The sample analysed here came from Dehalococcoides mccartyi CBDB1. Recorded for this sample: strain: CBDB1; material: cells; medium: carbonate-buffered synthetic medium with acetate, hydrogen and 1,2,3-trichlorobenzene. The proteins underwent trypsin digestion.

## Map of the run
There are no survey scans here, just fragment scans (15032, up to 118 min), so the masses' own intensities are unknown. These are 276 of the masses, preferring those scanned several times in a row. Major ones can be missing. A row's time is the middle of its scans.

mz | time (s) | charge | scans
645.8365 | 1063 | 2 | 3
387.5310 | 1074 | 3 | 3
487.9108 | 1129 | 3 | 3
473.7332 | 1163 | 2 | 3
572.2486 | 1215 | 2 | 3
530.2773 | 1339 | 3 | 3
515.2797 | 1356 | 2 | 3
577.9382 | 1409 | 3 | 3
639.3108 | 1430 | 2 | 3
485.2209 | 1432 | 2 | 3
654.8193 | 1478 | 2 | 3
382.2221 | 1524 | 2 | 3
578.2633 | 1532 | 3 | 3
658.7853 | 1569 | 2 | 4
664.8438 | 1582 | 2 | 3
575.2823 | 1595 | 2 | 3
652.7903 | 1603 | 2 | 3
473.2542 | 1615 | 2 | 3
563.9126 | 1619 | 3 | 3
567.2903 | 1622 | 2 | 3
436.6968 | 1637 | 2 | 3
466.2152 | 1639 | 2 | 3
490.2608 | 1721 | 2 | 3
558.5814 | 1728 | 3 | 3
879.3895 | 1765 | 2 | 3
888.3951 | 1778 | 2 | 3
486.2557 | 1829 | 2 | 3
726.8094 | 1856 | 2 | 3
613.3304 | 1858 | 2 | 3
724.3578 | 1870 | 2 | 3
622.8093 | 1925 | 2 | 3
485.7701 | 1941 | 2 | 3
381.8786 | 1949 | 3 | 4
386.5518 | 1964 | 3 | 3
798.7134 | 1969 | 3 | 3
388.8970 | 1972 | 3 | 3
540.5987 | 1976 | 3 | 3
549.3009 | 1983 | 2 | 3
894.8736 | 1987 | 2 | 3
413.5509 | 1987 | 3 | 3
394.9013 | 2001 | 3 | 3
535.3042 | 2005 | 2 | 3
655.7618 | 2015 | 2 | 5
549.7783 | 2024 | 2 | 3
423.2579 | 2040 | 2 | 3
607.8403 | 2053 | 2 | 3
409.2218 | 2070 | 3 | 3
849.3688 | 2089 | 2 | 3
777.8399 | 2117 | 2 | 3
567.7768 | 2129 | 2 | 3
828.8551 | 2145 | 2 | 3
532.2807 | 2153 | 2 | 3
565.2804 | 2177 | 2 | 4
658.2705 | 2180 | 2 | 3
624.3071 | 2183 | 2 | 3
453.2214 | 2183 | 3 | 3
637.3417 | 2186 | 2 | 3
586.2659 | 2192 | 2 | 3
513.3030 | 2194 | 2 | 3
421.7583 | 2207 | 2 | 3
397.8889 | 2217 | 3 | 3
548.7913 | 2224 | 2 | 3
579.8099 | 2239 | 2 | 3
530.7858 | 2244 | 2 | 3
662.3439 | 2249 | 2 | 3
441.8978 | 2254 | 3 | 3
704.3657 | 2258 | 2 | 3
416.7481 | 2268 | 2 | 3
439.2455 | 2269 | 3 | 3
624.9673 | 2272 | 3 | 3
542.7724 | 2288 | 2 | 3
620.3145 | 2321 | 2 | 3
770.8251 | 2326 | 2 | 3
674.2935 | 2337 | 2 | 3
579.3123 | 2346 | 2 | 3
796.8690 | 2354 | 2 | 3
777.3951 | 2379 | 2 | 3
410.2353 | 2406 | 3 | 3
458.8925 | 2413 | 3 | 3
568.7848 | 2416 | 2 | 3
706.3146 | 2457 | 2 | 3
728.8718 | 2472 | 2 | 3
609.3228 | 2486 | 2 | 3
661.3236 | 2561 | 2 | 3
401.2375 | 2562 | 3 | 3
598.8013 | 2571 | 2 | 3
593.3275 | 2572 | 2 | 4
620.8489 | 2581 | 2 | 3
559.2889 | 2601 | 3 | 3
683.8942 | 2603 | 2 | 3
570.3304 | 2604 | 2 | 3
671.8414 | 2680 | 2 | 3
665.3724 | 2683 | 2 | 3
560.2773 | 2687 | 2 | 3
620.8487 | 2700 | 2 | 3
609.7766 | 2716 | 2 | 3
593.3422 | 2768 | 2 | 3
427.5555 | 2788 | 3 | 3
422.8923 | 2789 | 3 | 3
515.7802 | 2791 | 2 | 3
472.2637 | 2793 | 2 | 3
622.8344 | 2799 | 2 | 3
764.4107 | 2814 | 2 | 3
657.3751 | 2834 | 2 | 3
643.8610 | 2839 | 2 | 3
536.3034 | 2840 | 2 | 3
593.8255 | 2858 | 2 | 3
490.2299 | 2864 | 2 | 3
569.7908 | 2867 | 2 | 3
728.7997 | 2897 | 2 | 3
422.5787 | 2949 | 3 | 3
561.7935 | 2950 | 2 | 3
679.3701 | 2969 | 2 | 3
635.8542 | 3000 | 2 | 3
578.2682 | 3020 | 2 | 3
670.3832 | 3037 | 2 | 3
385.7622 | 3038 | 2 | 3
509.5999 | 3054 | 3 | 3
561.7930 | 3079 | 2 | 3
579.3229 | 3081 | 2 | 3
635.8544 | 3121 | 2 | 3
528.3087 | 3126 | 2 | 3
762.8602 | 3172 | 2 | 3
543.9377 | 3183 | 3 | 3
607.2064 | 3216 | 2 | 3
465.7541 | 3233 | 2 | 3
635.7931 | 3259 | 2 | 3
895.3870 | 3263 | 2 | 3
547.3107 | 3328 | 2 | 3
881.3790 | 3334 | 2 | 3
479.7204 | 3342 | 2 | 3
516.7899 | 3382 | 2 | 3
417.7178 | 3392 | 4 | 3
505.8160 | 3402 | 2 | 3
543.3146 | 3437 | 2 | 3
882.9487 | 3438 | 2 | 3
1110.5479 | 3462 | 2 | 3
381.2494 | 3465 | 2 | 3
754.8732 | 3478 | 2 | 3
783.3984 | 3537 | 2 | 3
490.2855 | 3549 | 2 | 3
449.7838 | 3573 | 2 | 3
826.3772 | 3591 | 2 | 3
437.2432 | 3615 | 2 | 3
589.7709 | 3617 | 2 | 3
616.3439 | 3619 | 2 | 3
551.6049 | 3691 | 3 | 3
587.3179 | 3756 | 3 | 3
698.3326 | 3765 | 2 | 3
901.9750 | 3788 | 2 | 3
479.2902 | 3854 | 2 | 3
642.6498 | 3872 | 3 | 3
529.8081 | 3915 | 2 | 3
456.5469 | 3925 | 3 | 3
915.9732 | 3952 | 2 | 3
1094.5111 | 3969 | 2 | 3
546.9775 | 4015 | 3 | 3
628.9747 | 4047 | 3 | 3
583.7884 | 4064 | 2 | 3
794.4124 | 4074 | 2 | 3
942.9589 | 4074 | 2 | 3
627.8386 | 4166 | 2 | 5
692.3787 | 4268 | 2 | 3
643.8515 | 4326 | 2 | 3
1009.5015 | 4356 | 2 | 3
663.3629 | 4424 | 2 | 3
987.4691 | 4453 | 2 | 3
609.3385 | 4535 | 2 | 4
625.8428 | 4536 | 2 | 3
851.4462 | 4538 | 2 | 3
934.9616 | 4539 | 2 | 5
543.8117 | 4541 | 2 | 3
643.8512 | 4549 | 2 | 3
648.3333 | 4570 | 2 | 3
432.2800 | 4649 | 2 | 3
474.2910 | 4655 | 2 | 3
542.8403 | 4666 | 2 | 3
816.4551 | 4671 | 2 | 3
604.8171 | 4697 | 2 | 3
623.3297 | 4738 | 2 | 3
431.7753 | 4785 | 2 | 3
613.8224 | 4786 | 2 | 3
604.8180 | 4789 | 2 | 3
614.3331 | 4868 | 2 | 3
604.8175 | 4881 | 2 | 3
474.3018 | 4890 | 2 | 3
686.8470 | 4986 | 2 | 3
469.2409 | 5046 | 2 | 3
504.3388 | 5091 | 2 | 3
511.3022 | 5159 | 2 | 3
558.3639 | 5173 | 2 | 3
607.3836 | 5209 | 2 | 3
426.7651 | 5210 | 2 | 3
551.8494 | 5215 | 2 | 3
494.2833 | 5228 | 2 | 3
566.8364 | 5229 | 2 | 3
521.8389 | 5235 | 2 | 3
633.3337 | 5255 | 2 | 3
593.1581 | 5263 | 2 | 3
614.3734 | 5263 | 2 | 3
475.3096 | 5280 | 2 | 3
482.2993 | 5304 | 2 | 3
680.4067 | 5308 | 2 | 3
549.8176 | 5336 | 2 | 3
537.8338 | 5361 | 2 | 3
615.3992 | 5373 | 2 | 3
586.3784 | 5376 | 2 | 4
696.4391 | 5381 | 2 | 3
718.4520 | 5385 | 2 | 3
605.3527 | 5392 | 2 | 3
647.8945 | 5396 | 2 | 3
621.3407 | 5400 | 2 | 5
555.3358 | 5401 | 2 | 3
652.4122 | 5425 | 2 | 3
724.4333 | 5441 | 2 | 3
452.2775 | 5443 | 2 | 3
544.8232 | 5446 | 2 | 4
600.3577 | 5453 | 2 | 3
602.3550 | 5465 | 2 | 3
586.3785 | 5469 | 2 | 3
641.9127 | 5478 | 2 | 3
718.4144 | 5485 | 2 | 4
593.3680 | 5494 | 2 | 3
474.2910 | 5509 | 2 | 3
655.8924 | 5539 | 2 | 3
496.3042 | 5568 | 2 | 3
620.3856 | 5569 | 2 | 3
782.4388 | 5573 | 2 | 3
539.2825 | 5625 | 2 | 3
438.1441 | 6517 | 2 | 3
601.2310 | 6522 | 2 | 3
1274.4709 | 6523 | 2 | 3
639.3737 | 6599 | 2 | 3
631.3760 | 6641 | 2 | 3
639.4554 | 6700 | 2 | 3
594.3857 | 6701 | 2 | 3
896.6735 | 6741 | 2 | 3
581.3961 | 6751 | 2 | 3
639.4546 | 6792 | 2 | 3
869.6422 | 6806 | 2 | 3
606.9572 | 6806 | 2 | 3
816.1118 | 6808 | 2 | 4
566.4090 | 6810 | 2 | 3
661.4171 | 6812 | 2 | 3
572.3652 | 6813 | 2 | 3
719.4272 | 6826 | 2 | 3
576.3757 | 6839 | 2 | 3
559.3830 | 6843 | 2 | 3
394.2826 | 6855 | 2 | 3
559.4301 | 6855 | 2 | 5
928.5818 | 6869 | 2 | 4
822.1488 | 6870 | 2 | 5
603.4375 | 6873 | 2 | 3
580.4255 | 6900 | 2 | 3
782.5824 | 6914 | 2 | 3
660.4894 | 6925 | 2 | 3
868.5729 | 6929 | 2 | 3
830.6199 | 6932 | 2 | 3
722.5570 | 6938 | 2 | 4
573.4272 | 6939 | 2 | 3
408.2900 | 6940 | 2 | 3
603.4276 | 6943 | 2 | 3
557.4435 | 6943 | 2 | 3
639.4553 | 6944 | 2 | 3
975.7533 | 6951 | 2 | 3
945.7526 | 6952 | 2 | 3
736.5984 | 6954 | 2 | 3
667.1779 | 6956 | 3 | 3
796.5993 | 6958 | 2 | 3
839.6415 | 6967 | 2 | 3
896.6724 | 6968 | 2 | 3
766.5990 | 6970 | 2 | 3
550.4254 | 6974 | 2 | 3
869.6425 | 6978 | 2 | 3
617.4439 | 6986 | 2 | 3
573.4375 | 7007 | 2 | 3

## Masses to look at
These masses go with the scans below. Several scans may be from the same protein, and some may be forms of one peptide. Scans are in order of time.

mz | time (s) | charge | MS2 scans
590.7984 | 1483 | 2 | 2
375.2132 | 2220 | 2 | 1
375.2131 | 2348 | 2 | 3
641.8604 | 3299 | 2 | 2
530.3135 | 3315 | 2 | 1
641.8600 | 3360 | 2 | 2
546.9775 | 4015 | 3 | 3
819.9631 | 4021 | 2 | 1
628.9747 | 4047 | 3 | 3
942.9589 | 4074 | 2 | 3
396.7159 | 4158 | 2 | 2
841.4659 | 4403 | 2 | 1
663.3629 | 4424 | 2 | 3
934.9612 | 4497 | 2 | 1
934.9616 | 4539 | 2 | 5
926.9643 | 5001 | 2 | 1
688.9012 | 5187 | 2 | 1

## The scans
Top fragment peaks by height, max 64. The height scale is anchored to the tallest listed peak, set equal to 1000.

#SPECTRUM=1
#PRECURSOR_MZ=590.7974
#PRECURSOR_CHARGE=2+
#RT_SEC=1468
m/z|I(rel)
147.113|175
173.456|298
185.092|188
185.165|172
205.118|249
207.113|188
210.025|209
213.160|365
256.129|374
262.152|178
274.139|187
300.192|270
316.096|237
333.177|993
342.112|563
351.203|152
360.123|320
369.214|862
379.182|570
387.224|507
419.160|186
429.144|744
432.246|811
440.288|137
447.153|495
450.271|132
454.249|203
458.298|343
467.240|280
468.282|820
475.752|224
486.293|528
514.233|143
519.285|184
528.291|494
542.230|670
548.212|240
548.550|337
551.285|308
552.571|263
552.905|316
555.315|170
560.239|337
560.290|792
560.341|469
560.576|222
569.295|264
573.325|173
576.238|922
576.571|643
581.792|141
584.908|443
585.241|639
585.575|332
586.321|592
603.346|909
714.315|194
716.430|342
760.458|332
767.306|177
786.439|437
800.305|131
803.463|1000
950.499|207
Peptide matches:
  ETM[Oxidation]SIK[Carbamyl]VGEK - 90%
From: Co-chaperonin GroES (groES, A0A916KN43)
Peaks accounted for:
m/z 147.113: y1
m/z 333.177: y3
m/z 360.123: b3-H2O
m/z 432.246: y4
m/z 447.153: b4-H2O
m/z 467.240: y8-NH3 2+
m/z 475.752: y8 2+
m/z 560.239: b5-H2O
m/z 581.792: precursor-H2O 2+
m/z 586.321: y5-NH3
m/z 603.346: y5
m/z 716.430: y6
m/z 786.439: y7-NH3
m/z 803.463: y7
m/z 950.499: y8

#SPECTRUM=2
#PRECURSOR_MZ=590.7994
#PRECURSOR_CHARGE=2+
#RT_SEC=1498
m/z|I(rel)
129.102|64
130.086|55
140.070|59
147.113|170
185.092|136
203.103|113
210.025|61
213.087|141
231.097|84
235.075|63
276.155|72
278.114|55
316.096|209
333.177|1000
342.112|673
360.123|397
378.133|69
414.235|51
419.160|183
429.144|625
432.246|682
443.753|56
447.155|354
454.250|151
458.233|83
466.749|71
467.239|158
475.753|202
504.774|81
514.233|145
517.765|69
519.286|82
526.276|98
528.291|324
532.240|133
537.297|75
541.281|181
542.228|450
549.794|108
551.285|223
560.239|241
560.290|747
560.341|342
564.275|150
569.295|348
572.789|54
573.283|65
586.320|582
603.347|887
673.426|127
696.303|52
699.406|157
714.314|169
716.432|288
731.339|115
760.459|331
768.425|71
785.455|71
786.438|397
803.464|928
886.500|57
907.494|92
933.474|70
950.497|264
The same precursor as scan 1. The peaks in common include scan 1's y1, y3, y4, y5, y6, y7, y8 and y8 2+.
Peptide matches:
  ETM[Oxidation]SIK[Carbamyl]VGEK - 90%
From: Co-chaperonin GroES (groES, A0A916KN43)
Peaks accounted for:
m/z 129.102: y1-H2O
m/z 130.086: y1-NH3
m/z 147.113: y1
m/z 203.103: a2
m/z 213.087: b2-H2O
m/z 231.097: b2
m/z 235.075: int M[Oxidation]S
m/z 276.155: y2
m/z 333.177: y3
m/z 360.123: b3-H2O
m/z 378.133: b3
m/z 414.235: y4-H2O
m/z 432.246: y4
m/z 443.753: y8-CH4SO 2+
m/z 447.155: b4-H2O
m/z 466.749: y8-H2O 2+
m/z 467.239: y8-NH3 2+
m/z 475.753: y8 2+
m/z 517.765: y9-NH3 2+
m/z 526.276: y9 2+
m/z 560.239: b5-H2O
m/z 586.320: y5-NH3
m/z 603.347: y5
m/z 699.406: y6-NH3
m/z 716.432: y6
m/z 731.339: b6-H2O
m/z 785.455: y7-H2O
m/z 786.438: y7-NH3
m/z 803.464: y7
m/z 886.500: y8-CH4SO
m/z 933.474: y8-NH3
m/z 950.497: y8

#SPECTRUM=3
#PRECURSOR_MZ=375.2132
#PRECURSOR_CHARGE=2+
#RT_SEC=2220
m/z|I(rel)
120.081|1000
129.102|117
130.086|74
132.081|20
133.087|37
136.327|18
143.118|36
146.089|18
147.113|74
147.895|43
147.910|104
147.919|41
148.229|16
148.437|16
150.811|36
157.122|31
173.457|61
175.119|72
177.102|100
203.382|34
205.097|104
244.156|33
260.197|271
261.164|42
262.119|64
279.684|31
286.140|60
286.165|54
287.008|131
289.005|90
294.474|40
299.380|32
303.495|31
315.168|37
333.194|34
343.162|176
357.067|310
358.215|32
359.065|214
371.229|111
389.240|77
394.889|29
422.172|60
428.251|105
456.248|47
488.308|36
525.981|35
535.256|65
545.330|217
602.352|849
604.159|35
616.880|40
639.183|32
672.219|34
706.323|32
Peptide matches:
  FGGVELK - 99%
From: Co-chaperonin GroES (groES, A0A916KN43)
Peaks accounted for:
m/z 120.081: immonium F
m/z 129.102: y1-H2O
m/z 130.086: y1-NH3
m/z 147.113: y1
m/z 177.102: a2
m/z 205.097: b2
m/z 260.197: y2
m/z 262.119: b3
m/z 286.140: int GVE
m/z 343.162: int GGVE
m/z 371.229: y3-H2O
m/z 389.240: y3
m/z 488.308: y4
m/z 545.330: y5
m/z 602.352: y6

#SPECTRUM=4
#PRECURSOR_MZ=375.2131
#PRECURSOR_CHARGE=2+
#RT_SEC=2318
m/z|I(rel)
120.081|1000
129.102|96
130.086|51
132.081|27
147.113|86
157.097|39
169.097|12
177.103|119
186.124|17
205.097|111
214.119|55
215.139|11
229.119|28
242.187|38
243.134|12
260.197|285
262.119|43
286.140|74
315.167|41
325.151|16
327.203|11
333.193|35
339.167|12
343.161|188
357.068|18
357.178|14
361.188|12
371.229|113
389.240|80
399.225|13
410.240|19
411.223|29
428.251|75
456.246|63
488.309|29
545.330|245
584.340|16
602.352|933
Same precursor as scan 3, but 2 min later. The peaks in common include that scan's b2, b3, y1, y2, y3, y4, y5 and y6.
Peptide matches:
  FGGVELK - 99%
From: Co-chaperonin GroES (groES, A0A916KN43)
Peaks accounted for:
m/z 120.081: immonium F
m/z 129.102: y1-H2O
m/z 130.086: y1-NH3
m/z 147.113: y1
m/z 157.097: int GV
m/z 177.103: a2
m/z 205.097: b2
m/z 214.119: int GGV
m/z 215.139: int EL-CO
m/z 229.119: int VE
m/z 242.187: y2-H2O
m/z 243.134: int EL
m/z 260.197: y2
m/z 262.119: b3
m/z 286.140: int GVE
m/z 333.193: a4
m/z 343.161: int GGVE
m/z 361.188: b4
m/z 371.229: y3-H2O
m/z 389.240: y3
m/z 399.225: int GVEL
m/z 488.309: y4
m/z 545.330: y5
m/z 584.340: y6-H2O
m/z 602.352: y6

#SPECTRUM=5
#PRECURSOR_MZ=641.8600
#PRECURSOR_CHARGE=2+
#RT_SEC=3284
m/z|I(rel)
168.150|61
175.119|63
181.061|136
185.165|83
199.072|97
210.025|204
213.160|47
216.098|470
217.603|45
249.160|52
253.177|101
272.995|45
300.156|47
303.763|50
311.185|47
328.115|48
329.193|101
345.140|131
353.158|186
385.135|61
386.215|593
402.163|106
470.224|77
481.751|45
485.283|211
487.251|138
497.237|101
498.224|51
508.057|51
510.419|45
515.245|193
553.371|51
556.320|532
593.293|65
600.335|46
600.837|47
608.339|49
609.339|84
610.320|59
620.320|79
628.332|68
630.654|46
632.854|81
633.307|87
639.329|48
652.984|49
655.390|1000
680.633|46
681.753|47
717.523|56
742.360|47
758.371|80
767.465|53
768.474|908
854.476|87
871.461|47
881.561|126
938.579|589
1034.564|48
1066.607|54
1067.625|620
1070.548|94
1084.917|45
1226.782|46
Peptide matches:
  SQEGLIVAVGPGR - 99%
From: Co-chaperonin GroES (groES, A0A916KN43)
Peaks accounted for:
m/z 175.119: y1
m/z 185.165: int IV-CO
m/z 199.072: b2-NH3
m/z 213.160: int IV
m/z 216.098: b2
m/z 300.156: int EGL
m/z 311.185: y3-H2O
m/z 328.115: b3-NH3
m/z 329.193: y3
m/z 345.140: b3
m/z 385.135: b4-NH3
m/z 386.215: y4
m/z 402.163: b4
m/z 485.283: y5
m/z 487.251: a5
m/z 497.237: b5-H2O
m/z 498.224: b5-NH3
m/z 515.245: b5
m/z 556.320: y6
m/z 600.335: a6
m/z 610.320: b6-H2O
m/z 628.332: b6
m/z 632.854: precursor-H2O 2+
m/z 655.390: y7
m/z 768.474: y8
m/z 881.561: y9
m/z 938.579: y10
m/z 1034.564: b11-NH3
m/z 1067.625: y11

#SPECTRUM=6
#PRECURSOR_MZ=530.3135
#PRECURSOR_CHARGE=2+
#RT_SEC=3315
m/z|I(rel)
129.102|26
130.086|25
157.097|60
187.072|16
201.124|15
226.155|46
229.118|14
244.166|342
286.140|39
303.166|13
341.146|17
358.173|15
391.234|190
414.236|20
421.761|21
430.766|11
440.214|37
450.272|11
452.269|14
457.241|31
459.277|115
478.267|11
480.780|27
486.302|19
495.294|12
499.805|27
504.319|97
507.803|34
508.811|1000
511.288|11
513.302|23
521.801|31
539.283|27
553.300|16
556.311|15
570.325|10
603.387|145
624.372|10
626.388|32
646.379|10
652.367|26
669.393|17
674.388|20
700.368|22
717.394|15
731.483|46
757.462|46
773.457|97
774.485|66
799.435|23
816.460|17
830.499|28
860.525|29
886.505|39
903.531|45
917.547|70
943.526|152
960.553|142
Peptide matches:
  VGEK[Carbamyl]VLFPK - 85%
  anything else - 15%
From: Co-chaperonin GroES (groES, A0A916KN43)
Peaks accounted for:
m/z 129.102: a2
m/z 130.086: y1-NH3
m/z 157.097: b2
m/z 187.072: int GE
m/z 226.155: y2-H2O
m/z 244.166: y2
m/z 286.140: b3
m/z 358.173: int GEK[Carbamyl]
m/z 391.234: y3
m/z 440.214: b4-NH3
m/z 452.269: y7 2+
m/z 457.241: b4
m/z 480.780: y8 2+
m/z 504.319: y4
m/z 513.302: int EK[Carbamyl]VL
m/z 521.801: precursor-NH3 2+
m/z 539.283: b5-NH3
m/z 556.311: b5
m/z 603.387: y5
m/z 652.367: b6-NH3
m/z 669.393: b6
m/z 757.462: y6-NH3
m/z 774.485: y6
m/z 799.435: b7-NH3
m/z 816.460: b7
m/z 886.505: y7-NH3
m/z 903.531: y7
m/z 943.526: y8-NH3
m/z 960.553: y8

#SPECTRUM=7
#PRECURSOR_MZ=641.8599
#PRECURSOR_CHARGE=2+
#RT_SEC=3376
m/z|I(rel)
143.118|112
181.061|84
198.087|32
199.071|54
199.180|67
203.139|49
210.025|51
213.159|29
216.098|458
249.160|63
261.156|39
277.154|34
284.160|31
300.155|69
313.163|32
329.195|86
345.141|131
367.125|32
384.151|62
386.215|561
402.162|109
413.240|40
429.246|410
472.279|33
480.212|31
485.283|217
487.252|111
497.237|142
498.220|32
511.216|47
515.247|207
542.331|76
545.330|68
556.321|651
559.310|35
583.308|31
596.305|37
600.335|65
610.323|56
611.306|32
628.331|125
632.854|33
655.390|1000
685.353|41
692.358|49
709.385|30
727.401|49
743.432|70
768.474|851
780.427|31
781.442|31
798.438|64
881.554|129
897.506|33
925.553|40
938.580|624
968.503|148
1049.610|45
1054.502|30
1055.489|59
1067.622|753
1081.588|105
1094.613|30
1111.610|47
Same precursor as scan 5, but 2 min later. The peaks in common include that scan's y4, y5, y6, y7, y8, y9, y10 and y11.
Peptide matches:
  SQEGLIVAVGPGR - 99%
From: Co-chaperonin GroES (groES, A0A916KN43)
Peaks accounted for:
m/z 198.087: b2-H2O
m/z 199.071: b2-NH3
m/z 213.159: int IV
m/z 216.098: b2
m/z 300.155: int EGL
m/z 329.195: y3
m/z 345.141: b3
m/z 384.151: b4-H2O
m/z 386.215: y4
m/z 402.162: b4
m/z 413.240: int EGLI
m/z 485.283: y5
m/z 487.252: a5
m/z 497.237: b5-H2O
m/z 498.220: b5-NH3
m/z 515.247: b5
m/z 556.321: y6
m/z 600.335: a6
m/z 610.323: b6-H2O
m/z 611.306: b6-NH3
m/z 628.331: b6
m/z 632.854: precursor-H2O 2+
m/z 655.390: y7
m/z 709.385: b7-H2O
m/z 727.401: b7
m/z 768.474: y8
m/z 780.427: b8-H2O
m/z 798.438: b8
m/z 881.554: y9
m/z 897.506: b9
m/z 938.580: y10
m/z 1049.610: y11-H2O
m/z 1067.622: y11

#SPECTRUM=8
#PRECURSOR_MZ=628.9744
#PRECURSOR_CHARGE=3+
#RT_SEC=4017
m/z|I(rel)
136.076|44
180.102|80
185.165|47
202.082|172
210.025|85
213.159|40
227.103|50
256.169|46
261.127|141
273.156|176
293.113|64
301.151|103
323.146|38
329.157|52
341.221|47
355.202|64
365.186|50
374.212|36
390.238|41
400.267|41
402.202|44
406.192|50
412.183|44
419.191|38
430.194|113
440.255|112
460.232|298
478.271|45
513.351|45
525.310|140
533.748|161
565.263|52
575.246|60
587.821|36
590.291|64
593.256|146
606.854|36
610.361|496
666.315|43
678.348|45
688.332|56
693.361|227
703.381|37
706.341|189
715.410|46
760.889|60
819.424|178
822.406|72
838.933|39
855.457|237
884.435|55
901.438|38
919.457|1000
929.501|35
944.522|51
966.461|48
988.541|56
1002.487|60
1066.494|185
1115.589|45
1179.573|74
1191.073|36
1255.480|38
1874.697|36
Peptide matches:
  SGGVEYIIM[Oxidation]PESQIM[Oxidation]AK - 99%
From: Co-chaperonin GroES (groES, A0A916KN43)
Peaks accounted for:
m/z 136.076: immonium Y
m/z 202.082: b3
m/z 227.103: int PE
m/z 261.127: int IM[Oxidation]
m/z 273.156: a4
m/z 293.113: int EY
m/z 301.151: b4
m/z 365.186: y3
m/z 374.212: int IIM[Oxidation]
m/z 390.238: int YII
m/z 402.202: a5
m/z 412.183: b5-H2O
m/z 430.194: b5
m/z 460.232: y8 2+
m/z 478.271: y4
m/z 533.748: y9 2+
m/z 565.263: a6
m/z 575.246: b6-H2O
m/z 590.291: y10 2+
m/z 593.256: b6
m/z 678.348: a7
m/z 688.332: b7-H2O
m/z 693.361: y6
m/z 706.341: b7
m/z 819.424: b8
m/z 822.406: y7
m/z 855.457: y8-CH4SO
m/z 901.438: y8-H2O
m/z 919.457: y8
m/z 966.461: b9
m/z 1002.487: y9-CH4SO
m/z 1066.494: y9
m/z 1179.573: y10

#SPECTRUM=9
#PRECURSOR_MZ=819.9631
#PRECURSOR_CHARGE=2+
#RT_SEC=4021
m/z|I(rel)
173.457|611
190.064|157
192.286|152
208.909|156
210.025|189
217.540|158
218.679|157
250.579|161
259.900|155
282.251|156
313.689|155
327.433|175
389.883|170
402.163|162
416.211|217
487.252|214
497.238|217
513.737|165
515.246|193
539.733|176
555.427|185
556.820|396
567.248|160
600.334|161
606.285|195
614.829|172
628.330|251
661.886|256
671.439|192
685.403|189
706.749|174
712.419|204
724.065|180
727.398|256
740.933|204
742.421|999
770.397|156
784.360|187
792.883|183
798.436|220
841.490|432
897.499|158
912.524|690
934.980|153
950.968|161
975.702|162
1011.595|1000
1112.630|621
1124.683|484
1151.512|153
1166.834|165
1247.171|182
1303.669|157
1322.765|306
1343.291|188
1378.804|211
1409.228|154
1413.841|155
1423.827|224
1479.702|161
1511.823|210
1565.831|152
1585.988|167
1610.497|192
Against scan 5, the neutral mass is about 356.21 Da heavier. Recurring here: scan 5's b4, b5 and b6. Shifted by that mass: that scan's y3 to 685.403 (y6 here), y4 to 742.421 (y7 here), y5 to 841.490 (y8 here), y6 to 912.524 (y9 here), y7 to 1011.595 (y10 here).
Peptide matches:
  SQEGLIVAVGPGRLDK - 99%
From: Co-chaperonin GroES (groES, A0A916KN43)
Peaks accounted for:
m/z 402.163: b4
m/z 487.252: a5
m/z 497.238: b5-H2O
m/z 515.246: b5
m/z 600.334: a6
m/z 628.330: b6
m/z 685.403: y6
m/z 712.419: y14 2+
m/z 727.398: b7
m/z 742.421: y7
m/z 798.436: b8
m/z 841.490: y8
m/z 897.499: b9
m/z 912.524: y9
m/z 1011.595: y10
m/z 1124.683: y11
m/z 1423.827: y14

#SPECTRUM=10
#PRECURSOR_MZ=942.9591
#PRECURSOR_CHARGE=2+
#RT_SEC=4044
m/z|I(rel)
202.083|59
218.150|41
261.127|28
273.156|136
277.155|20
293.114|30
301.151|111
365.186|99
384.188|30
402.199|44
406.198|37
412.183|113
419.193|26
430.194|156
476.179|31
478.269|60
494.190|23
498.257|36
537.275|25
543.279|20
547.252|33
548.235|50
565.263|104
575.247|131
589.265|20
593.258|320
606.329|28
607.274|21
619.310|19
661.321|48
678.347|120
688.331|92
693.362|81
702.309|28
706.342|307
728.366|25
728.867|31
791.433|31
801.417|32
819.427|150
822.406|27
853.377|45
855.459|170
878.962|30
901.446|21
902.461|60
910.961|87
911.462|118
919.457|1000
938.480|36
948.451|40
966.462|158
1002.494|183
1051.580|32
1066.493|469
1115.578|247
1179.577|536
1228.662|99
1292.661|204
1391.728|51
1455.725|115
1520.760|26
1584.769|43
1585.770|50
The same neutral mass as scan 8, at another charge and at about the same time. The peaks in common include scan 8's b9, y3, y4, y6, y7, y8, y9 and y10.
Peptide matches:
  SGGVEYIIM[Oxidation]PESQIM[Oxidation]AK - 99%
From: Co-chaperonin GroES (groES, A0A916KN43)
Peaks accounted for:
m/z 202.083: b3
m/z 218.150: y2
m/z 261.127: int IM[Oxidation]
m/z 273.156: a4
m/z 277.155: int YI
m/z 293.114: int EY
m/z 301.151: b4
m/z 365.186: y3
m/z 402.199: a5
m/z 406.198: int EYI
m/z 412.183: b5-H2O
m/z 430.194: b5
m/z 478.269: y4
m/z 537.275: int YIIM[Oxidation]
m/z 565.263: a6
m/z 575.247: b6-H2O
m/z 593.258: b6
m/z 606.329: y5
m/z 678.347: a7
m/z 688.331: b7-H2O
m/z 693.362: y6
m/z 702.309: int PESQIM[Oxidation]
m/z 706.342: b7
m/z 728.366: y12 2+
m/z 728.867: y12 2+ isotope
m/z 791.433: a8
m/z 801.417: b8-H2O
m/z 819.427: b8
m/z 822.406: y7
m/z 855.459: y8-CH4SO
m/z 901.446: y8-H2O
m/z 902.461: b9-CH4SO
m/z 910.961: precursor-CH4SO 2+
m/z 911.462: precursor-CH4SO 2+ isotope
m/z 919.457: y8
m/z 948.451: b9-H2O
m/z 966.462: b9
m/z 1002.494: y9-CH4SO
m/z 1066.493: y9
m/z 1115.578: y10-CH4SO
m/z 1179.577: y10
m/z 1228.662: y11-CH4SO
m/z 1292.661: y11
m/z 1391.728: y12-CH4SO
m/z 1455.725: y12
m/z 1520.760: y13-CH4SO
m/z 1584.769: y13
m/z 1585.770: y13 isotope

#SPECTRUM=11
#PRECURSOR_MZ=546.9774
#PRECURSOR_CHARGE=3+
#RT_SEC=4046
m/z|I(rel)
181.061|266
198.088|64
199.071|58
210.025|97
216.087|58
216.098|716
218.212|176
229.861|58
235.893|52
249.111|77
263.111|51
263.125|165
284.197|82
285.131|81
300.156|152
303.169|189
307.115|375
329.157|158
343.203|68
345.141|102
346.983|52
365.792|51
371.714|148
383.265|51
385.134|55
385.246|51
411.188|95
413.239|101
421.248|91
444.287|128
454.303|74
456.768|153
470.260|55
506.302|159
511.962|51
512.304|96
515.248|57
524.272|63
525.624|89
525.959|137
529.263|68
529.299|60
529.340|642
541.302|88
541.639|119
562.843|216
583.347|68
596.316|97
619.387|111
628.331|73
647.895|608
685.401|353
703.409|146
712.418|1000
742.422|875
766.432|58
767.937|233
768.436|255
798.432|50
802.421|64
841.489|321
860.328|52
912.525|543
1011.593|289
Same neutral mass as scan 9, at another charge and at about the same time. The peaks in common include scan 9's b6, b8, y6, y7, y8, y9, y10 and y14 2+.
Peptide matches:
  SQEGLIVAVGPGRLDK - 99%
From: Co-chaperonin GroES (groES, A0A916KN43)
Peaks accounted for:
m/z 198.088: b2-H2O
m/z 199.071: b2-NH3
m/z 216.098: b2
m/z 284.197: int GLI
m/z 300.156: int EGL
m/z 343.203: y6 2+
m/z 345.141: b3
m/z 371.714: y7 2+
m/z 383.265: int GLIV
m/z 385.134: b4-NH3
m/z 413.239: int EGLI
m/z 421.248: y8 2+
m/z 456.768: y9 2+
m/z 506.302: y10 2+
m/z 515.248: b5
m/z 541.302: precursor-NH3 3+
m/z 541.639: precursor-NH3 3+ isotope
m/z 562.843: y11 2+
m/z 619.387: y12 2+
m/z 628.331: b6
m/z 647.895: y13 2+
m/z 685.401: y6
m/z 703.409: y14-H2O 2+
m/z 712.418: y14 2+
m/z 742.422: y7
m/z 767.937: y15-NH3 2+
m/z 768.436: y15-NH3 2+ isotope
m/z 798.432: b8
m/z 841.489: y8
m/z 912.525: y9
m/z 1011.593: y10

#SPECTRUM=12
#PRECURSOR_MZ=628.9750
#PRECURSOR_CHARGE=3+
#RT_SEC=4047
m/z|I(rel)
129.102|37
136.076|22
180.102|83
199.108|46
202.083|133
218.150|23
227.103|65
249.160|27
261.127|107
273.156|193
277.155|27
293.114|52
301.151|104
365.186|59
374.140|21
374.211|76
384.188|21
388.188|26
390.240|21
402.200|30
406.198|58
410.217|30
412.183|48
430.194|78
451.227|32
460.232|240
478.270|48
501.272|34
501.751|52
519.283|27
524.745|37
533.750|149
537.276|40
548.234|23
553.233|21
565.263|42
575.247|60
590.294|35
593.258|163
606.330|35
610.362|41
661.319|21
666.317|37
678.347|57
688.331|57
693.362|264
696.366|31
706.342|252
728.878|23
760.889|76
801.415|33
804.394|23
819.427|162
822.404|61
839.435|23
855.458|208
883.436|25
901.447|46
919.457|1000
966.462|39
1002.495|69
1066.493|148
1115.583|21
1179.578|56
The same neutral mass as scan 10, at another charge and at about the same time. Recurring here: scan 10's y3, y4, y5, y6, y7, y8, y9 and y10.
Peptide matches:
  SGGVEYIIM[Oxidation]PESQIM[Oxidation]AK - 99%
From: Co-chaperonin GroES (groES, A0A916KN43)
Peaks accounted for:
m/z 129.102: y1-H2O
m/z 136.076: immonium Y
m/z 199.108: int PE-CO
m/z 202.083: b3
m/z 218.150: y2
m/z 227.103: int PE
m/z 249.160: int YI-CO
m/z 261.127: int IM[Oxidation]
m/z 273.156: a4
m/z 277.155: int YI
m/z 293.114: int EY
m/z 301.151: b4
m/z 365.186: y3
m/z 374.140: int M[Oxidation]PE
m/z 374.211: int IIM[Oxidation]
m/z 388.188: int EYI-H2O
m/z 390.240: int YII
m/z 402.200: a5
m/z 406.198: int EYI
m/z 412.183: b5-H2O
m/z 430.194: b5
m/z 451.227: y8-H2O 2+
m/z 460.232: y8 2+
m/z 478.270: y4
m/z 501.751: y9-CH4SO 2+
m/z 519.283: int EYII
m/z 524.745: y9-H2O 2+
m/z 533.750: y9 2+
m/z 537.276: int YIIM[Oxidation]
m/z 565.263: a6
m/z 575.247: b6-H2O
m/z 590.294: y10 2+
m/z 593.258: b6
m/z 606.330: y5
m/z 678.347: a7
m/z 688.331: b7-H2O
m/z 693.362: y6
m/z 706.342: b7
m/z 801.415: b8-H2O
m/z 804.394: y7-H2O
m/z 819.427: b8
m/z 822.404: y7
m/z 855.458: y8-CH4SO
m/z 901.447: y8-H2O
m/z 919.457: y8
m/z 966.462: b9
m/z 1002.495: y9-CH4SO
m/z 1066.493: y9
m/z 1115.583: y10-CH4SO
m/z 1179.578: y10

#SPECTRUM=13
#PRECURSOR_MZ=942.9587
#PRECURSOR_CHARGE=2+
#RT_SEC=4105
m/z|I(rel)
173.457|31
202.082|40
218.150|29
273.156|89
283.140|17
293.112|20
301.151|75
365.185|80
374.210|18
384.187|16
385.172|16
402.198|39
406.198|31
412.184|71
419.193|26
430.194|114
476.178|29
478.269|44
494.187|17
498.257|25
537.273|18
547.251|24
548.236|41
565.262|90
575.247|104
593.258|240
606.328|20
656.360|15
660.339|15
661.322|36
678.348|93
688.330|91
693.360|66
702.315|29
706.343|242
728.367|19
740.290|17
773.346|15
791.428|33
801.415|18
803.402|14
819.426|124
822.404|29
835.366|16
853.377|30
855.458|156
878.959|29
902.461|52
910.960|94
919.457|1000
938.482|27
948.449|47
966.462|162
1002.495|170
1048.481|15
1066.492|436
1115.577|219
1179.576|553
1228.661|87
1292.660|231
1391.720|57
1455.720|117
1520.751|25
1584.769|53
Same neutral mass as scan 12, at another charge. Recurring here: scan 12's y3, y4, y5, y6, y7, y8, y9 and y10.
Peptide matches:
  SGGVEYIIM[Oxidation]PESQIM[Oxidation]AK - 99%
From: Co-chaperonin GroES (groES, A0A916KN43)
Peaks accounted for:
m/z 202.082: b3
m/z 218.150: y2
m/z 273.156: a4
m/z 283.140: b4-H2O
m/z 293.112: int EY
m/z 301.151: b4
m/z 365.185: y3
m/z 374.210: int IIM[Oxidation]
m/z 402.198: a5
m/z 406.198: int EYI
m/z 412.184: b5-H2O
m/z 430.194: b5
m/z 478.269: y4
m/z 537.273: int YIIM[Oxidation]
m/z 565.262: a6
m/z 575.247: b6-H2O
m/z 593.258: b6
m/z 606.328: y5
m/z 678.348: a7
m/z 688.330: b7-H2O
m/z 693.360: y6
m/z 702.315: int PESQIM[Oxidation]
m/z 706.343: b7
m/z 728.367: y12 2+
m/z 791.428: a8
m/z 801.415: b8-H2O
m/z 819.426: b8
m/z 822.404: y7
m/z 855.458: y8-CH4SO
m/z 902.461: b9-CH4SO
m/z 910.960: precursor-CH4SO 2+
m/z 919.457: y8
m/z 948.449: b9-H2O
m/z 966.462: b9
m/z 1002.495: y9-CH4SO
m/z 1048.481: y9-H2O
m/z 1066.492: y9
m/z 1115.577: y10-CH4SO
m/z 1179.576: y10
m/z 1228.661: y11-CH4SO
m/z 1292.660: y11
m/z 1391.720: y12-CH4SO
m/z 1455.720: y12
m/z 1584.769: y13

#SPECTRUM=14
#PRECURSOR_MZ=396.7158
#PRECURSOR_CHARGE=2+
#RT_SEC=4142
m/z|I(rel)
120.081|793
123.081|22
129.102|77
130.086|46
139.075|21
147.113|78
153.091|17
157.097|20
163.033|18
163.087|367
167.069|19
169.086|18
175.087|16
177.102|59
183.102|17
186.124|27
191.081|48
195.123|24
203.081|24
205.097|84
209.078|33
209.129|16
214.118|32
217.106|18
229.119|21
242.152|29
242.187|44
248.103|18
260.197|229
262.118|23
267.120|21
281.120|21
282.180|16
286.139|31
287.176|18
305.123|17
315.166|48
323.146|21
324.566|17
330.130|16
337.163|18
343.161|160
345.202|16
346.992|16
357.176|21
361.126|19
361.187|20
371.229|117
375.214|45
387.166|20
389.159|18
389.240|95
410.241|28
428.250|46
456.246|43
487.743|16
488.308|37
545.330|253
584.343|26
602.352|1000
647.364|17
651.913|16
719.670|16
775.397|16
Against scan 3, the neutral mass is about 43.01 Da heavier. Recurring here: that scan's y1, y2, y3, y4, y5 and y6. Shifted by that mass: scan 3's b2 to 248.103, b3 to 305.123.
Peptide matches:
  [Carbamyl]-FGGVELK - 85%
  anything else - 15%
From: Co-chaperonin GroES (groES, A0A916KN43)
Peaks accounted for:
m/z 120.081: immonium F
m/z 129.102: y1-H2O
m/z 130.086: y1-NH3
m/z 147.113: y1
m/z 157.097: int GV
m/z 163.087: a1
m/z 191.081: b1
m/z 214.118: int GGV
m/z 229.119: int VE
m/z 242.187: y2-H2O
m/z 248.103: b2
m/z 260.197: y2
m/z 286.139: int GVE
m/z 305.123: b3
m/z 343.161: int GGVE
m/z 371.229: y3-H2O
m/z 389.240: y3
m/z 488.308: y4
m/z 545.330: y5
m/z 584.343: y6-H2O
m/z 602.352: y6

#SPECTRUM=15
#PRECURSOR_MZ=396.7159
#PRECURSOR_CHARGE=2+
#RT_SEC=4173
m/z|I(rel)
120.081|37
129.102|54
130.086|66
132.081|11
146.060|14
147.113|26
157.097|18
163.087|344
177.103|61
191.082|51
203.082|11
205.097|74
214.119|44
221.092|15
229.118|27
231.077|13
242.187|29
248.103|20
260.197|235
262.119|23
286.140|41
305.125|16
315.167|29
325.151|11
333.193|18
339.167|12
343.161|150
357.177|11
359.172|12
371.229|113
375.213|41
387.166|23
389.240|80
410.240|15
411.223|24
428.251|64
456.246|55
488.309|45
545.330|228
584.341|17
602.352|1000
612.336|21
The same precursor as scan 14. Recurring here: that scan's b2, b3, y1, y2, y3, y4, y5 and y6.
Peptide matches:
  [Carbamyl]-FGGVELK - 85%
  anything else - 15%
From: Co-chaperonin GroES (groES, A0A916KN43)
Peaks accounted for:
m/z 120.081: immonium F
m/z 129.102: y1-H2O
m/z 130.086: y1-NH3
m/z 147.113: y1
m/z 157.097: int GV
m/z 163.087: a1
m/z 191.082: b1
m/z 214.119: int GGV
m/z 229.118: int VE
m/z 242.187: y2-H2O
m/z 248.103: b2
m/z 260.197: y2
m/z 286.140: int GVE
m/z 305.125: b3
m/z 343.161: int GGVE
m/z 371.229: y3-H2O
m/z 389.240: y3
m/z 488.309: y4
m/z 545.330: y5
m/z 584.341: y6-H2O
m/z 602.352: y6

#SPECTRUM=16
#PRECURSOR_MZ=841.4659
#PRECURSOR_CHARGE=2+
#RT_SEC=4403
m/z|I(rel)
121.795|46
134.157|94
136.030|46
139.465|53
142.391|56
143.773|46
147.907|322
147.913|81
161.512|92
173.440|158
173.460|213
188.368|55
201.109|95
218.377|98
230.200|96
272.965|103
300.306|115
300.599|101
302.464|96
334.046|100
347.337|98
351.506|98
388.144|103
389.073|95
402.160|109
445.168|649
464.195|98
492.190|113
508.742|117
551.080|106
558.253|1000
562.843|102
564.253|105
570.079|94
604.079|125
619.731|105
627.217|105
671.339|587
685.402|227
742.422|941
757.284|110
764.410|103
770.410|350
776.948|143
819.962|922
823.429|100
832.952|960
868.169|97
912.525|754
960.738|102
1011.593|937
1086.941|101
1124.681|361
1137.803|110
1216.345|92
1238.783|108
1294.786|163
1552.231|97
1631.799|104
Peptide matches:
  [Carbamyl]-SQEGLIVAVGPGRLDK - 40%
  anything else - 60%
From: Co-chaperonin GroES (groES, A0A916KN43), if the peptide is right
Peaks accounted for:
m/z 388.144: b3
m/z 445.168: b4
m/z 558.253: b5
m/z 562.843: y11 2+
m/z 671.339: b6
m/z 685.402: y6
m/z 742.422: y7
m/z 770.410: b7
m/z 823.429: b8-H2O
m/z 832.952: precursor-NH3 2+
m/z 912.525: y9
m/z 1011.593: y10
m/z 1124.681: y11
m/z 1294.786: y13

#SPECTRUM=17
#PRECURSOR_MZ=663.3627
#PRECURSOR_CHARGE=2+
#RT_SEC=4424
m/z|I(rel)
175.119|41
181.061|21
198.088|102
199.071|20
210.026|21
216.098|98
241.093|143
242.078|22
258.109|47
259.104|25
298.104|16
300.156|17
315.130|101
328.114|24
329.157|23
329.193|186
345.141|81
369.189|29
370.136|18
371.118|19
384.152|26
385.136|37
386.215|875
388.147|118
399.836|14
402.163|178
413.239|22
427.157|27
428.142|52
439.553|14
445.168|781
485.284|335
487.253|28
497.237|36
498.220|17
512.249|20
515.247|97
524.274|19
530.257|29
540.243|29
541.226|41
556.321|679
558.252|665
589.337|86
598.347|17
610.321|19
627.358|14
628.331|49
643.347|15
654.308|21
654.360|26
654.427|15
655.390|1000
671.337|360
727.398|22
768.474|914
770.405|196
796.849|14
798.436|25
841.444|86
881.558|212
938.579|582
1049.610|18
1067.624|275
Against scan 5, the neutral mass is about 43.01 Da heavier. Shared peaks include scan 5's y4, y5, y6, y7, y8, y9, y10 and y11. Shifted by that mass: scan 5's b2 to 259.104, b3 to 388.147, b4 to 445.168, b5 to 558.252, b6 to 671.337.
Peptide matches:
  [Carbamyl]-SQEGLIVAVGPGR - 90%
From: Co-chaperonin GroES (groES, A0A916KN43)
Peaks accounted for:
m/z 175.119: y1
m/z 241.093: b2-H2O
m/z 242.078: b2-NH3
m/z 258.109: int QE
m/z 259.104: b2
m/z 300.156: int EGL
m/z 315.130: int QEG
m/z 329.193: y3
m/z 369.189: y4-NH3
m/z 370.136: b3-H2O
m/z 371.118: b3-NH3
m/z 386.215: y4
m/z 388.147: b3
m/z 413.239: int EGLI
m/z 427.157: b4-H2O
m/z 428.142: b4-NH3
m/z 445.168: b4
m/z 485.284: y5
m/z 530.257: a5
m/z 540.243: b5-H2O
m/z 541.226: b5-NH3
m/z 556.321: y6
m/z 558.252: b5
m/z 589.337: y12-H2O 2+
m/z 598.347: y12 2+
m/z 654.308: b6-NH3
m/z 654.360: precursor-H2O 2+
m/z 655.390: y7
m/z 671.337: b6
m/z 768.474: y8
m/z 770.405: b7
m/z 841.444: b8
m/z 881.558: y9
m/z 938.579: y10
m/z 1049.610: y11-H2O
m/z 1067.624: y11

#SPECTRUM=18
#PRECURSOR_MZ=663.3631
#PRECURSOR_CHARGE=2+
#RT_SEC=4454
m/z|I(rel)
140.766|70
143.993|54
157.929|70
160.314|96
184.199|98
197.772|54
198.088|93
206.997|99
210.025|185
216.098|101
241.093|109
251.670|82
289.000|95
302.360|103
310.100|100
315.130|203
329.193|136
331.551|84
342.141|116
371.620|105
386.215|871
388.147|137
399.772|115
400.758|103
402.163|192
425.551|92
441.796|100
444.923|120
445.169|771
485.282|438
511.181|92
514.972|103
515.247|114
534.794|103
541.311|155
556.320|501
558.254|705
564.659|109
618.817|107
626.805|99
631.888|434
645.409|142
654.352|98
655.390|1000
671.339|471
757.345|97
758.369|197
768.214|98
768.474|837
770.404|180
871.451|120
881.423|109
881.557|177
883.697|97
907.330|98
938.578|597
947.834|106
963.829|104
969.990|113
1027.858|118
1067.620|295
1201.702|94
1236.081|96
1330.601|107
The same precursor as scan 17. The peaks in common include that scan's y4, y5, y6, y7, y8, y9, y10 and y11.
Peptide matches:
  [Carbamyl]-SQEGLIVAVGPGR - 90%
From: Co-chaperonin GroES (groES, A0A916KN43)
Peaks accounted for:
m/z 241.093: b2-H2O
m/z 315.130: int QEG
m/z 329.193: y3
m/z 386.215: y4
m/z 388.147: b3
m/z 445.169: b4
m/z 485.282: y5
m/z 556.320: y6
m/z 558.254: b5
m/z 654.352: precursor-H2O 2+
m/z 655.390: y7
m/z 671.339: b6
m/z 768.474: y8
m/z 770.404: b7
m/z 881.557: y9
m/z 938.578: y10
m/z 1067.620: y11

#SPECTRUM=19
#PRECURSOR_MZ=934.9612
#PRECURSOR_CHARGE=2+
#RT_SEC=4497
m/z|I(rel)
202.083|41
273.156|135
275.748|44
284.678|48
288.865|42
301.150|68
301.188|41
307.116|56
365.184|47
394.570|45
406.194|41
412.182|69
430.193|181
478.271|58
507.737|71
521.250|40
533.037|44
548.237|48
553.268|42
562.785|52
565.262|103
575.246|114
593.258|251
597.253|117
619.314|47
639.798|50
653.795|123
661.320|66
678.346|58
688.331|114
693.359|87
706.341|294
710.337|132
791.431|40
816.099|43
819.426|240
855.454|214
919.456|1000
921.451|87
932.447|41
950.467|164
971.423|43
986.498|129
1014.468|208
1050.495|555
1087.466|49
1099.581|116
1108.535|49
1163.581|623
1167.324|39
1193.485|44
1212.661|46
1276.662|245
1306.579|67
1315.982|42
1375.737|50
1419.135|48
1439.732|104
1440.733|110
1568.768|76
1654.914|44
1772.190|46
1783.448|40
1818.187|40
Against scan 8, this peptide measures about 15.99 Da lighter. Recurring here: scan 8's b5, b6, b7, b8, y3, y4, y6 and y8. Shifted by that mass: scan 8's b9 to 950.467, y9 to 1050.495, y10 to 1163.581.
Peptide matches:
  SGGVEYIIMPESQIM[Oxidation]AK - 98%
From: Co-chaperonin GroES (groES, A0A916KN43)
Peaks accounted for:
m/z 202.083: b3
m/z 273.156: a4
m/z 301.150: b4
m/z 301.188: y3-CH4SO
m/z 365.184: y3
m/z 406.194: int EYI
m/z 412.182: b5-H2O
m/z 430.193: b5
m/z 478.271: y4
m/z 565.262: a6
m/z 575.246: b6-H2O
m/z 593.258: b6
m/z 678.346: a7
m/z 688.331: b7-H2O
m/z 693.359: y6
m/z 706.341: b7
m/z 791.431: a8
m/z 819.426: b8
m/z 855.454: y8-CH4SO
m/z 919.456: y8
m/z 932.447: b9-H2O
m/z 950.467: b9
m/z 986.498: y9-CH4SO
m/z 1050.495: y9
m/z 1099.581: y10-CH4SO
m/z 1163.581: y10
m/z 1212.661: y11-CH4SO
m/z 1276.662: y11
m/z 1375.737: y12-CH4SO
m/z 1439.732: y12
m/z 1440.733: y12 isotope
m/z 1568.768: y13

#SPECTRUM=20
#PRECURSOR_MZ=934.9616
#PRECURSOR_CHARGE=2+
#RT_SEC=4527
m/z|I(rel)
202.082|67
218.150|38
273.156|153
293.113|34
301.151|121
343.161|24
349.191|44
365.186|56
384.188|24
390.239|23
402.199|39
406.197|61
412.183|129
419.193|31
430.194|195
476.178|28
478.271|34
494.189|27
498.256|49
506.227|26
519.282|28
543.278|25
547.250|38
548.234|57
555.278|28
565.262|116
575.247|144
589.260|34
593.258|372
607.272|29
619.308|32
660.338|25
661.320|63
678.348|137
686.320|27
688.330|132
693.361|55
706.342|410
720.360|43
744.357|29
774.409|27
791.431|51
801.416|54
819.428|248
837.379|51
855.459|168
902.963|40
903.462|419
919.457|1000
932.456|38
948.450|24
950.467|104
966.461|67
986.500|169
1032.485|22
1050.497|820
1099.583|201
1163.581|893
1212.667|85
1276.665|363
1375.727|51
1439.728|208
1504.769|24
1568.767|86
Same precursor as scan 19. The peaks in common include scan 19's y4, y6, y8, y9, y10, y11, y12 and y13.
Peptide matches:
  SGGVEYIIMPESQIM[Oxidation]AK - 99%
From: Co-chaperonin GroES (groES, A0A916KN43)
Peaks accounted for:
m/z 202.082: b3
m/z 218.150: y2
m/z 273.156: a4
m/z 293.113: int EY
m/z 301.151: b4
m/z 343.161: int GGVE
m/z 365.186: y3
m/z 390.239: int YII
m/z 402.199: a5
m/z 406.197: int EYI
m/z 412.183: b5-H2O
m/z 430.194: b5
m/z 478.271: y4
m/z 519.282: int EYII
m/z 555.278: int PESQI
m/z 565.262: a6
m/z 575.247: b6-H2O
m/z 593.258: b6
m/z 678.348: a7
m/z 688.330: b7-H2O
m/z 693.361: y6
m/z 706.342: b7
m/z 791.431: a8
m/z 801.416: b8-H2O
m/z 819.428: b8
m/z 855.459: y8-CH4SO
m/z 902.963: precursor-CH4SO 2+
m/z 919.457: y8
m/z 932.456: b9-H2O
m/z 950.467: b9
m/z 986.500: y9-CH4SO
m/z 1032.485: y9-H2O
m/z 1050.497: y9
m/z 1099.583: y10-CH4SO
m/z 1163.581: y10
m/z 1212.667: y11-CH4SO
m/z 1276.665: y11
m/z 1375.727: y12-CH4SO
m/z 1439.728: y12
m/z 1504.769: y13-CH4SO
m/z 1568.767: y13

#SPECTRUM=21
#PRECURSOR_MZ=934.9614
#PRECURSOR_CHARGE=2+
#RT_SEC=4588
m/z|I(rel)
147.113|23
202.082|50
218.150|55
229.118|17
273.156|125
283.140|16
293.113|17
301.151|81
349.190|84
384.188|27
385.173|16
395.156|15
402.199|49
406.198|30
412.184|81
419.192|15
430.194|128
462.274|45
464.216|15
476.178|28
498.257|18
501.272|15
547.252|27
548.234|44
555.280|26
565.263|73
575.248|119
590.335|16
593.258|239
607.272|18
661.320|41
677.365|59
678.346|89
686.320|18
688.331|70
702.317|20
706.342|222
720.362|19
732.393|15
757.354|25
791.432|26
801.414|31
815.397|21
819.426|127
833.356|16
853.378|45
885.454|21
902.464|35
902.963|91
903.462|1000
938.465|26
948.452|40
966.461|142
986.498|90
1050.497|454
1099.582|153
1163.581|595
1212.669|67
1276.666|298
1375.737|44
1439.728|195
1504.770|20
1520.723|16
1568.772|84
The same precursor as scan 20. A modification may sit on another residue here, which would move the fragments between the two sites. The peaks in common include that scan's b7, b8, y2, y9, y10, y11, y12 and y13.
Peptide matches:
  SGGVEYIIM[Oxidation]PESQIMAK - 99%
From: Co-chaperonin GroES (groES, A0A916KN43)
Peaks accounted for:
m/z 147.113: y1
m/z 202.082: b3
m/z 218.150: y2
m/z 229.118: int VE
m/z 273.156: a4
m/z 283.140: b4-H2O
m/z 293.113: int EY
m/z 301.151: b4
m/z 349.190: y3
m/z 402.199: a5
m/z 406.198: int EYI
m/z 412.184: b5-H2O
m/z 430.194: b5
m/z 462.274: y4
m/z 555.280: int PESQI
m/z 565.263: a6
m/z 575.248: b6-H2O
m/z 590.335: y5
m/z 593.258: b6
m/z 677.365: y6
m/z 678.346: a7
m/z 686.320: int PESQIM
m/z 688.331: b7-H2O
m/z 706.342: b7
m/z 720.362: y12 2+
m/z 791.432: a8
m/z 801.414: b8-H2O
m/z 819.426: b8
m/z 885.454: y8-H2O
m/z 902.464: b9-CH4SO
m/z 902.963: precursor-CH4SO 2+
m/z 903.462: y8
m/z 938.465: a9
m/z 948.452: b9-H2O
m/z 966.461: b9
m/z 986.498: y9-CH4SO
m/z 1050.497: y9
m/z 1099.582: y10-CH4SO
m/z 1163.581: y10
m/z 1212.669: y11-CH4SO
m/z 1276.666: y11
m/z 1375.737: y12-CH4SO
m/z 1439.728: y12
m/z 1504.770: y13-CH4SO
m/z 1520.723: b14
m/z 1568.772: y13

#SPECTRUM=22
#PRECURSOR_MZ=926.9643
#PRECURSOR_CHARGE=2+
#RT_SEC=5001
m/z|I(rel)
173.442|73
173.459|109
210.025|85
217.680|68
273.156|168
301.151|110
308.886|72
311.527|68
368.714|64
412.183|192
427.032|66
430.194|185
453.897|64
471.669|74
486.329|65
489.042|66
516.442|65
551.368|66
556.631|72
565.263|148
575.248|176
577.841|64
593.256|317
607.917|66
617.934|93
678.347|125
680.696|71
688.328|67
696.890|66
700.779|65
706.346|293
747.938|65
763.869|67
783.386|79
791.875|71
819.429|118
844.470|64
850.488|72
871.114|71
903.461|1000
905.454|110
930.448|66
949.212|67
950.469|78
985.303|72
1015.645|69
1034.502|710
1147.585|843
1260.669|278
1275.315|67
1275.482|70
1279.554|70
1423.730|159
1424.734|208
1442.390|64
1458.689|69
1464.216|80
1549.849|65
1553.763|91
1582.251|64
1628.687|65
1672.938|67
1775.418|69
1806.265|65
Against scan 19, the neutral mass is about 15.99 Da lighter. Recurring here: that scan's b4, b5, b6, b7, b8 and b9. Moved by the same mass: scan 19's y8 to 903.461, y9 to 1034.502, y10 to 1147.585, y11 to 1260.669, y12 to 1423.730.
Peptide matches:
  SGGVEYIIMPESQIMAK - 85%
  anything else - 15%
From: Co-chaperonin GroES (groES, A0A916KN43)
Peaks accounted for:
m/z 273.156: a4
m/z 301.151: b4
m/z 412.183: b5-H2O
m/z 430.194: b5
m/z 565.263: a6
m/z 575.248: b6-H2O
m/z 593.256: b6
m/z 678.347: a7
m/z 688.328: b7-H2O
m/z 706.346: b7
m/z 819.429: b8
m/z 903.461: y8
m/z 950.469: b9
m/z 1034.502: y9
m/z 1147.585: y10
m/z 1260.669: y11
m/z 1423.730: y12
m/z 1424.734: y12 isotope

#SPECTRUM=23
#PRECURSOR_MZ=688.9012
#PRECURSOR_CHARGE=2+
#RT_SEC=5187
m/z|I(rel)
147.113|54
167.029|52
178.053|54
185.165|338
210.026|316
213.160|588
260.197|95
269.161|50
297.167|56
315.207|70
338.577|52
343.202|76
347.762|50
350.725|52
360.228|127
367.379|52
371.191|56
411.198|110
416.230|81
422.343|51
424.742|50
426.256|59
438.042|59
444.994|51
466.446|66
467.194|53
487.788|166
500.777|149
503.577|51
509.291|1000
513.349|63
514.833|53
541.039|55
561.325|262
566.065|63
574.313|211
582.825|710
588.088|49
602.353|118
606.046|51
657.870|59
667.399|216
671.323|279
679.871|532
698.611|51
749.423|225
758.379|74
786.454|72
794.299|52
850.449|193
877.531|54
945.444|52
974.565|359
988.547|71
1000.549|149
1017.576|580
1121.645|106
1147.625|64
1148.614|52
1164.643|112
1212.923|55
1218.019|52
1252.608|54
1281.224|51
Against scan 15, this peptide measures about 584.37 Da heavier. The peaks in common include that scan's y1, y2 and y6.
Peptide matches:
  VLFPK[Carbamyl]FGGVELK - 90%
From: Co-chaperonin GroES (groES, A0A916KN43)
Peaks accounted for:
m/z 147.113: y1
m/z 185.165: a2
m/z 213.160: b2
m/z 260.197: y2
m/z 269.161: int PK[Carbamyl]
m/z 360.228: b3
m/z 416.230: int FPK[Carbamyl]
m/z 500.777: y9-NH3 2+
m/z 509.291: y9 2+
m/z 574.313: y10-NH3 2+
m/z 582.825: y10 2+
m/z 602.353: y6
m/z 749.423: y7
m/z 1000.549: y9-NH3
m/z 1017.576: y9
m/z 1147.625: y10-NH3
m/z 1164.643: y10

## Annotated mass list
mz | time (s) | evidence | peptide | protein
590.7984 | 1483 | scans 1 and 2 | ETM[Oxidation]SIK[Carbamyl]VGEK | groES
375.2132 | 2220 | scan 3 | FGGVELK | groES
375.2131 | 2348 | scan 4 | FGGVELK | groES
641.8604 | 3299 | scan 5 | SQEGLIVAVGPGR | groES
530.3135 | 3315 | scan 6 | VGEK[Carbamyl]VLFPK | groES
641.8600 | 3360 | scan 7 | SQEGLIVAVGPGR | groES
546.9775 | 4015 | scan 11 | SQEGLIVAVGPGRLDK | groES
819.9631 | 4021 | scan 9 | SQEGLIVAVGPGRLDK | groES
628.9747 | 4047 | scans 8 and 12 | SGGVEYIIM[Oxidation]PESQIM[Oxidation]AK | groES
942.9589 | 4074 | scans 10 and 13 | SGGVEYIIM[Oxidation]PESQIM[Oxidation]AK | groES
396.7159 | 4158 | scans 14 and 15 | [Carbamyl]-FGGVELK | groES
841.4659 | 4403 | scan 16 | [Carbamyl]-SQEGLIVAVGPGRLDK (only a guess) | groES, if the peptide is right
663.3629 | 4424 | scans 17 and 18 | [Carbamyl]-SQEGLIVAVGPGR | groES
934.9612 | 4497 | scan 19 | SGGVEYIIMPESQIM[Oxidation]AK | groES
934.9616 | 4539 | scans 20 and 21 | SGGVEYIIM[Oxidation]PESQIMAK | groES
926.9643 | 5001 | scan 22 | SGGVEYIIMPESQIMAK | groES
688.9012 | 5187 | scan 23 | VLFPK[Carbamyl]FGGVELK | groES

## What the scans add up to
- Scans 1, 2, 3, 4, 5, 6, 7, 8, 9, 10, 11, 12, 13, 14, 15, 17, 18, 19, 20, 21, 22 and 23: 7 peptides of Co-chaperonin GroES (groES, A0A916KN43). These scans cover residues 37-52 and 57-95 of its 98 residues. Scan 16 may belong here too.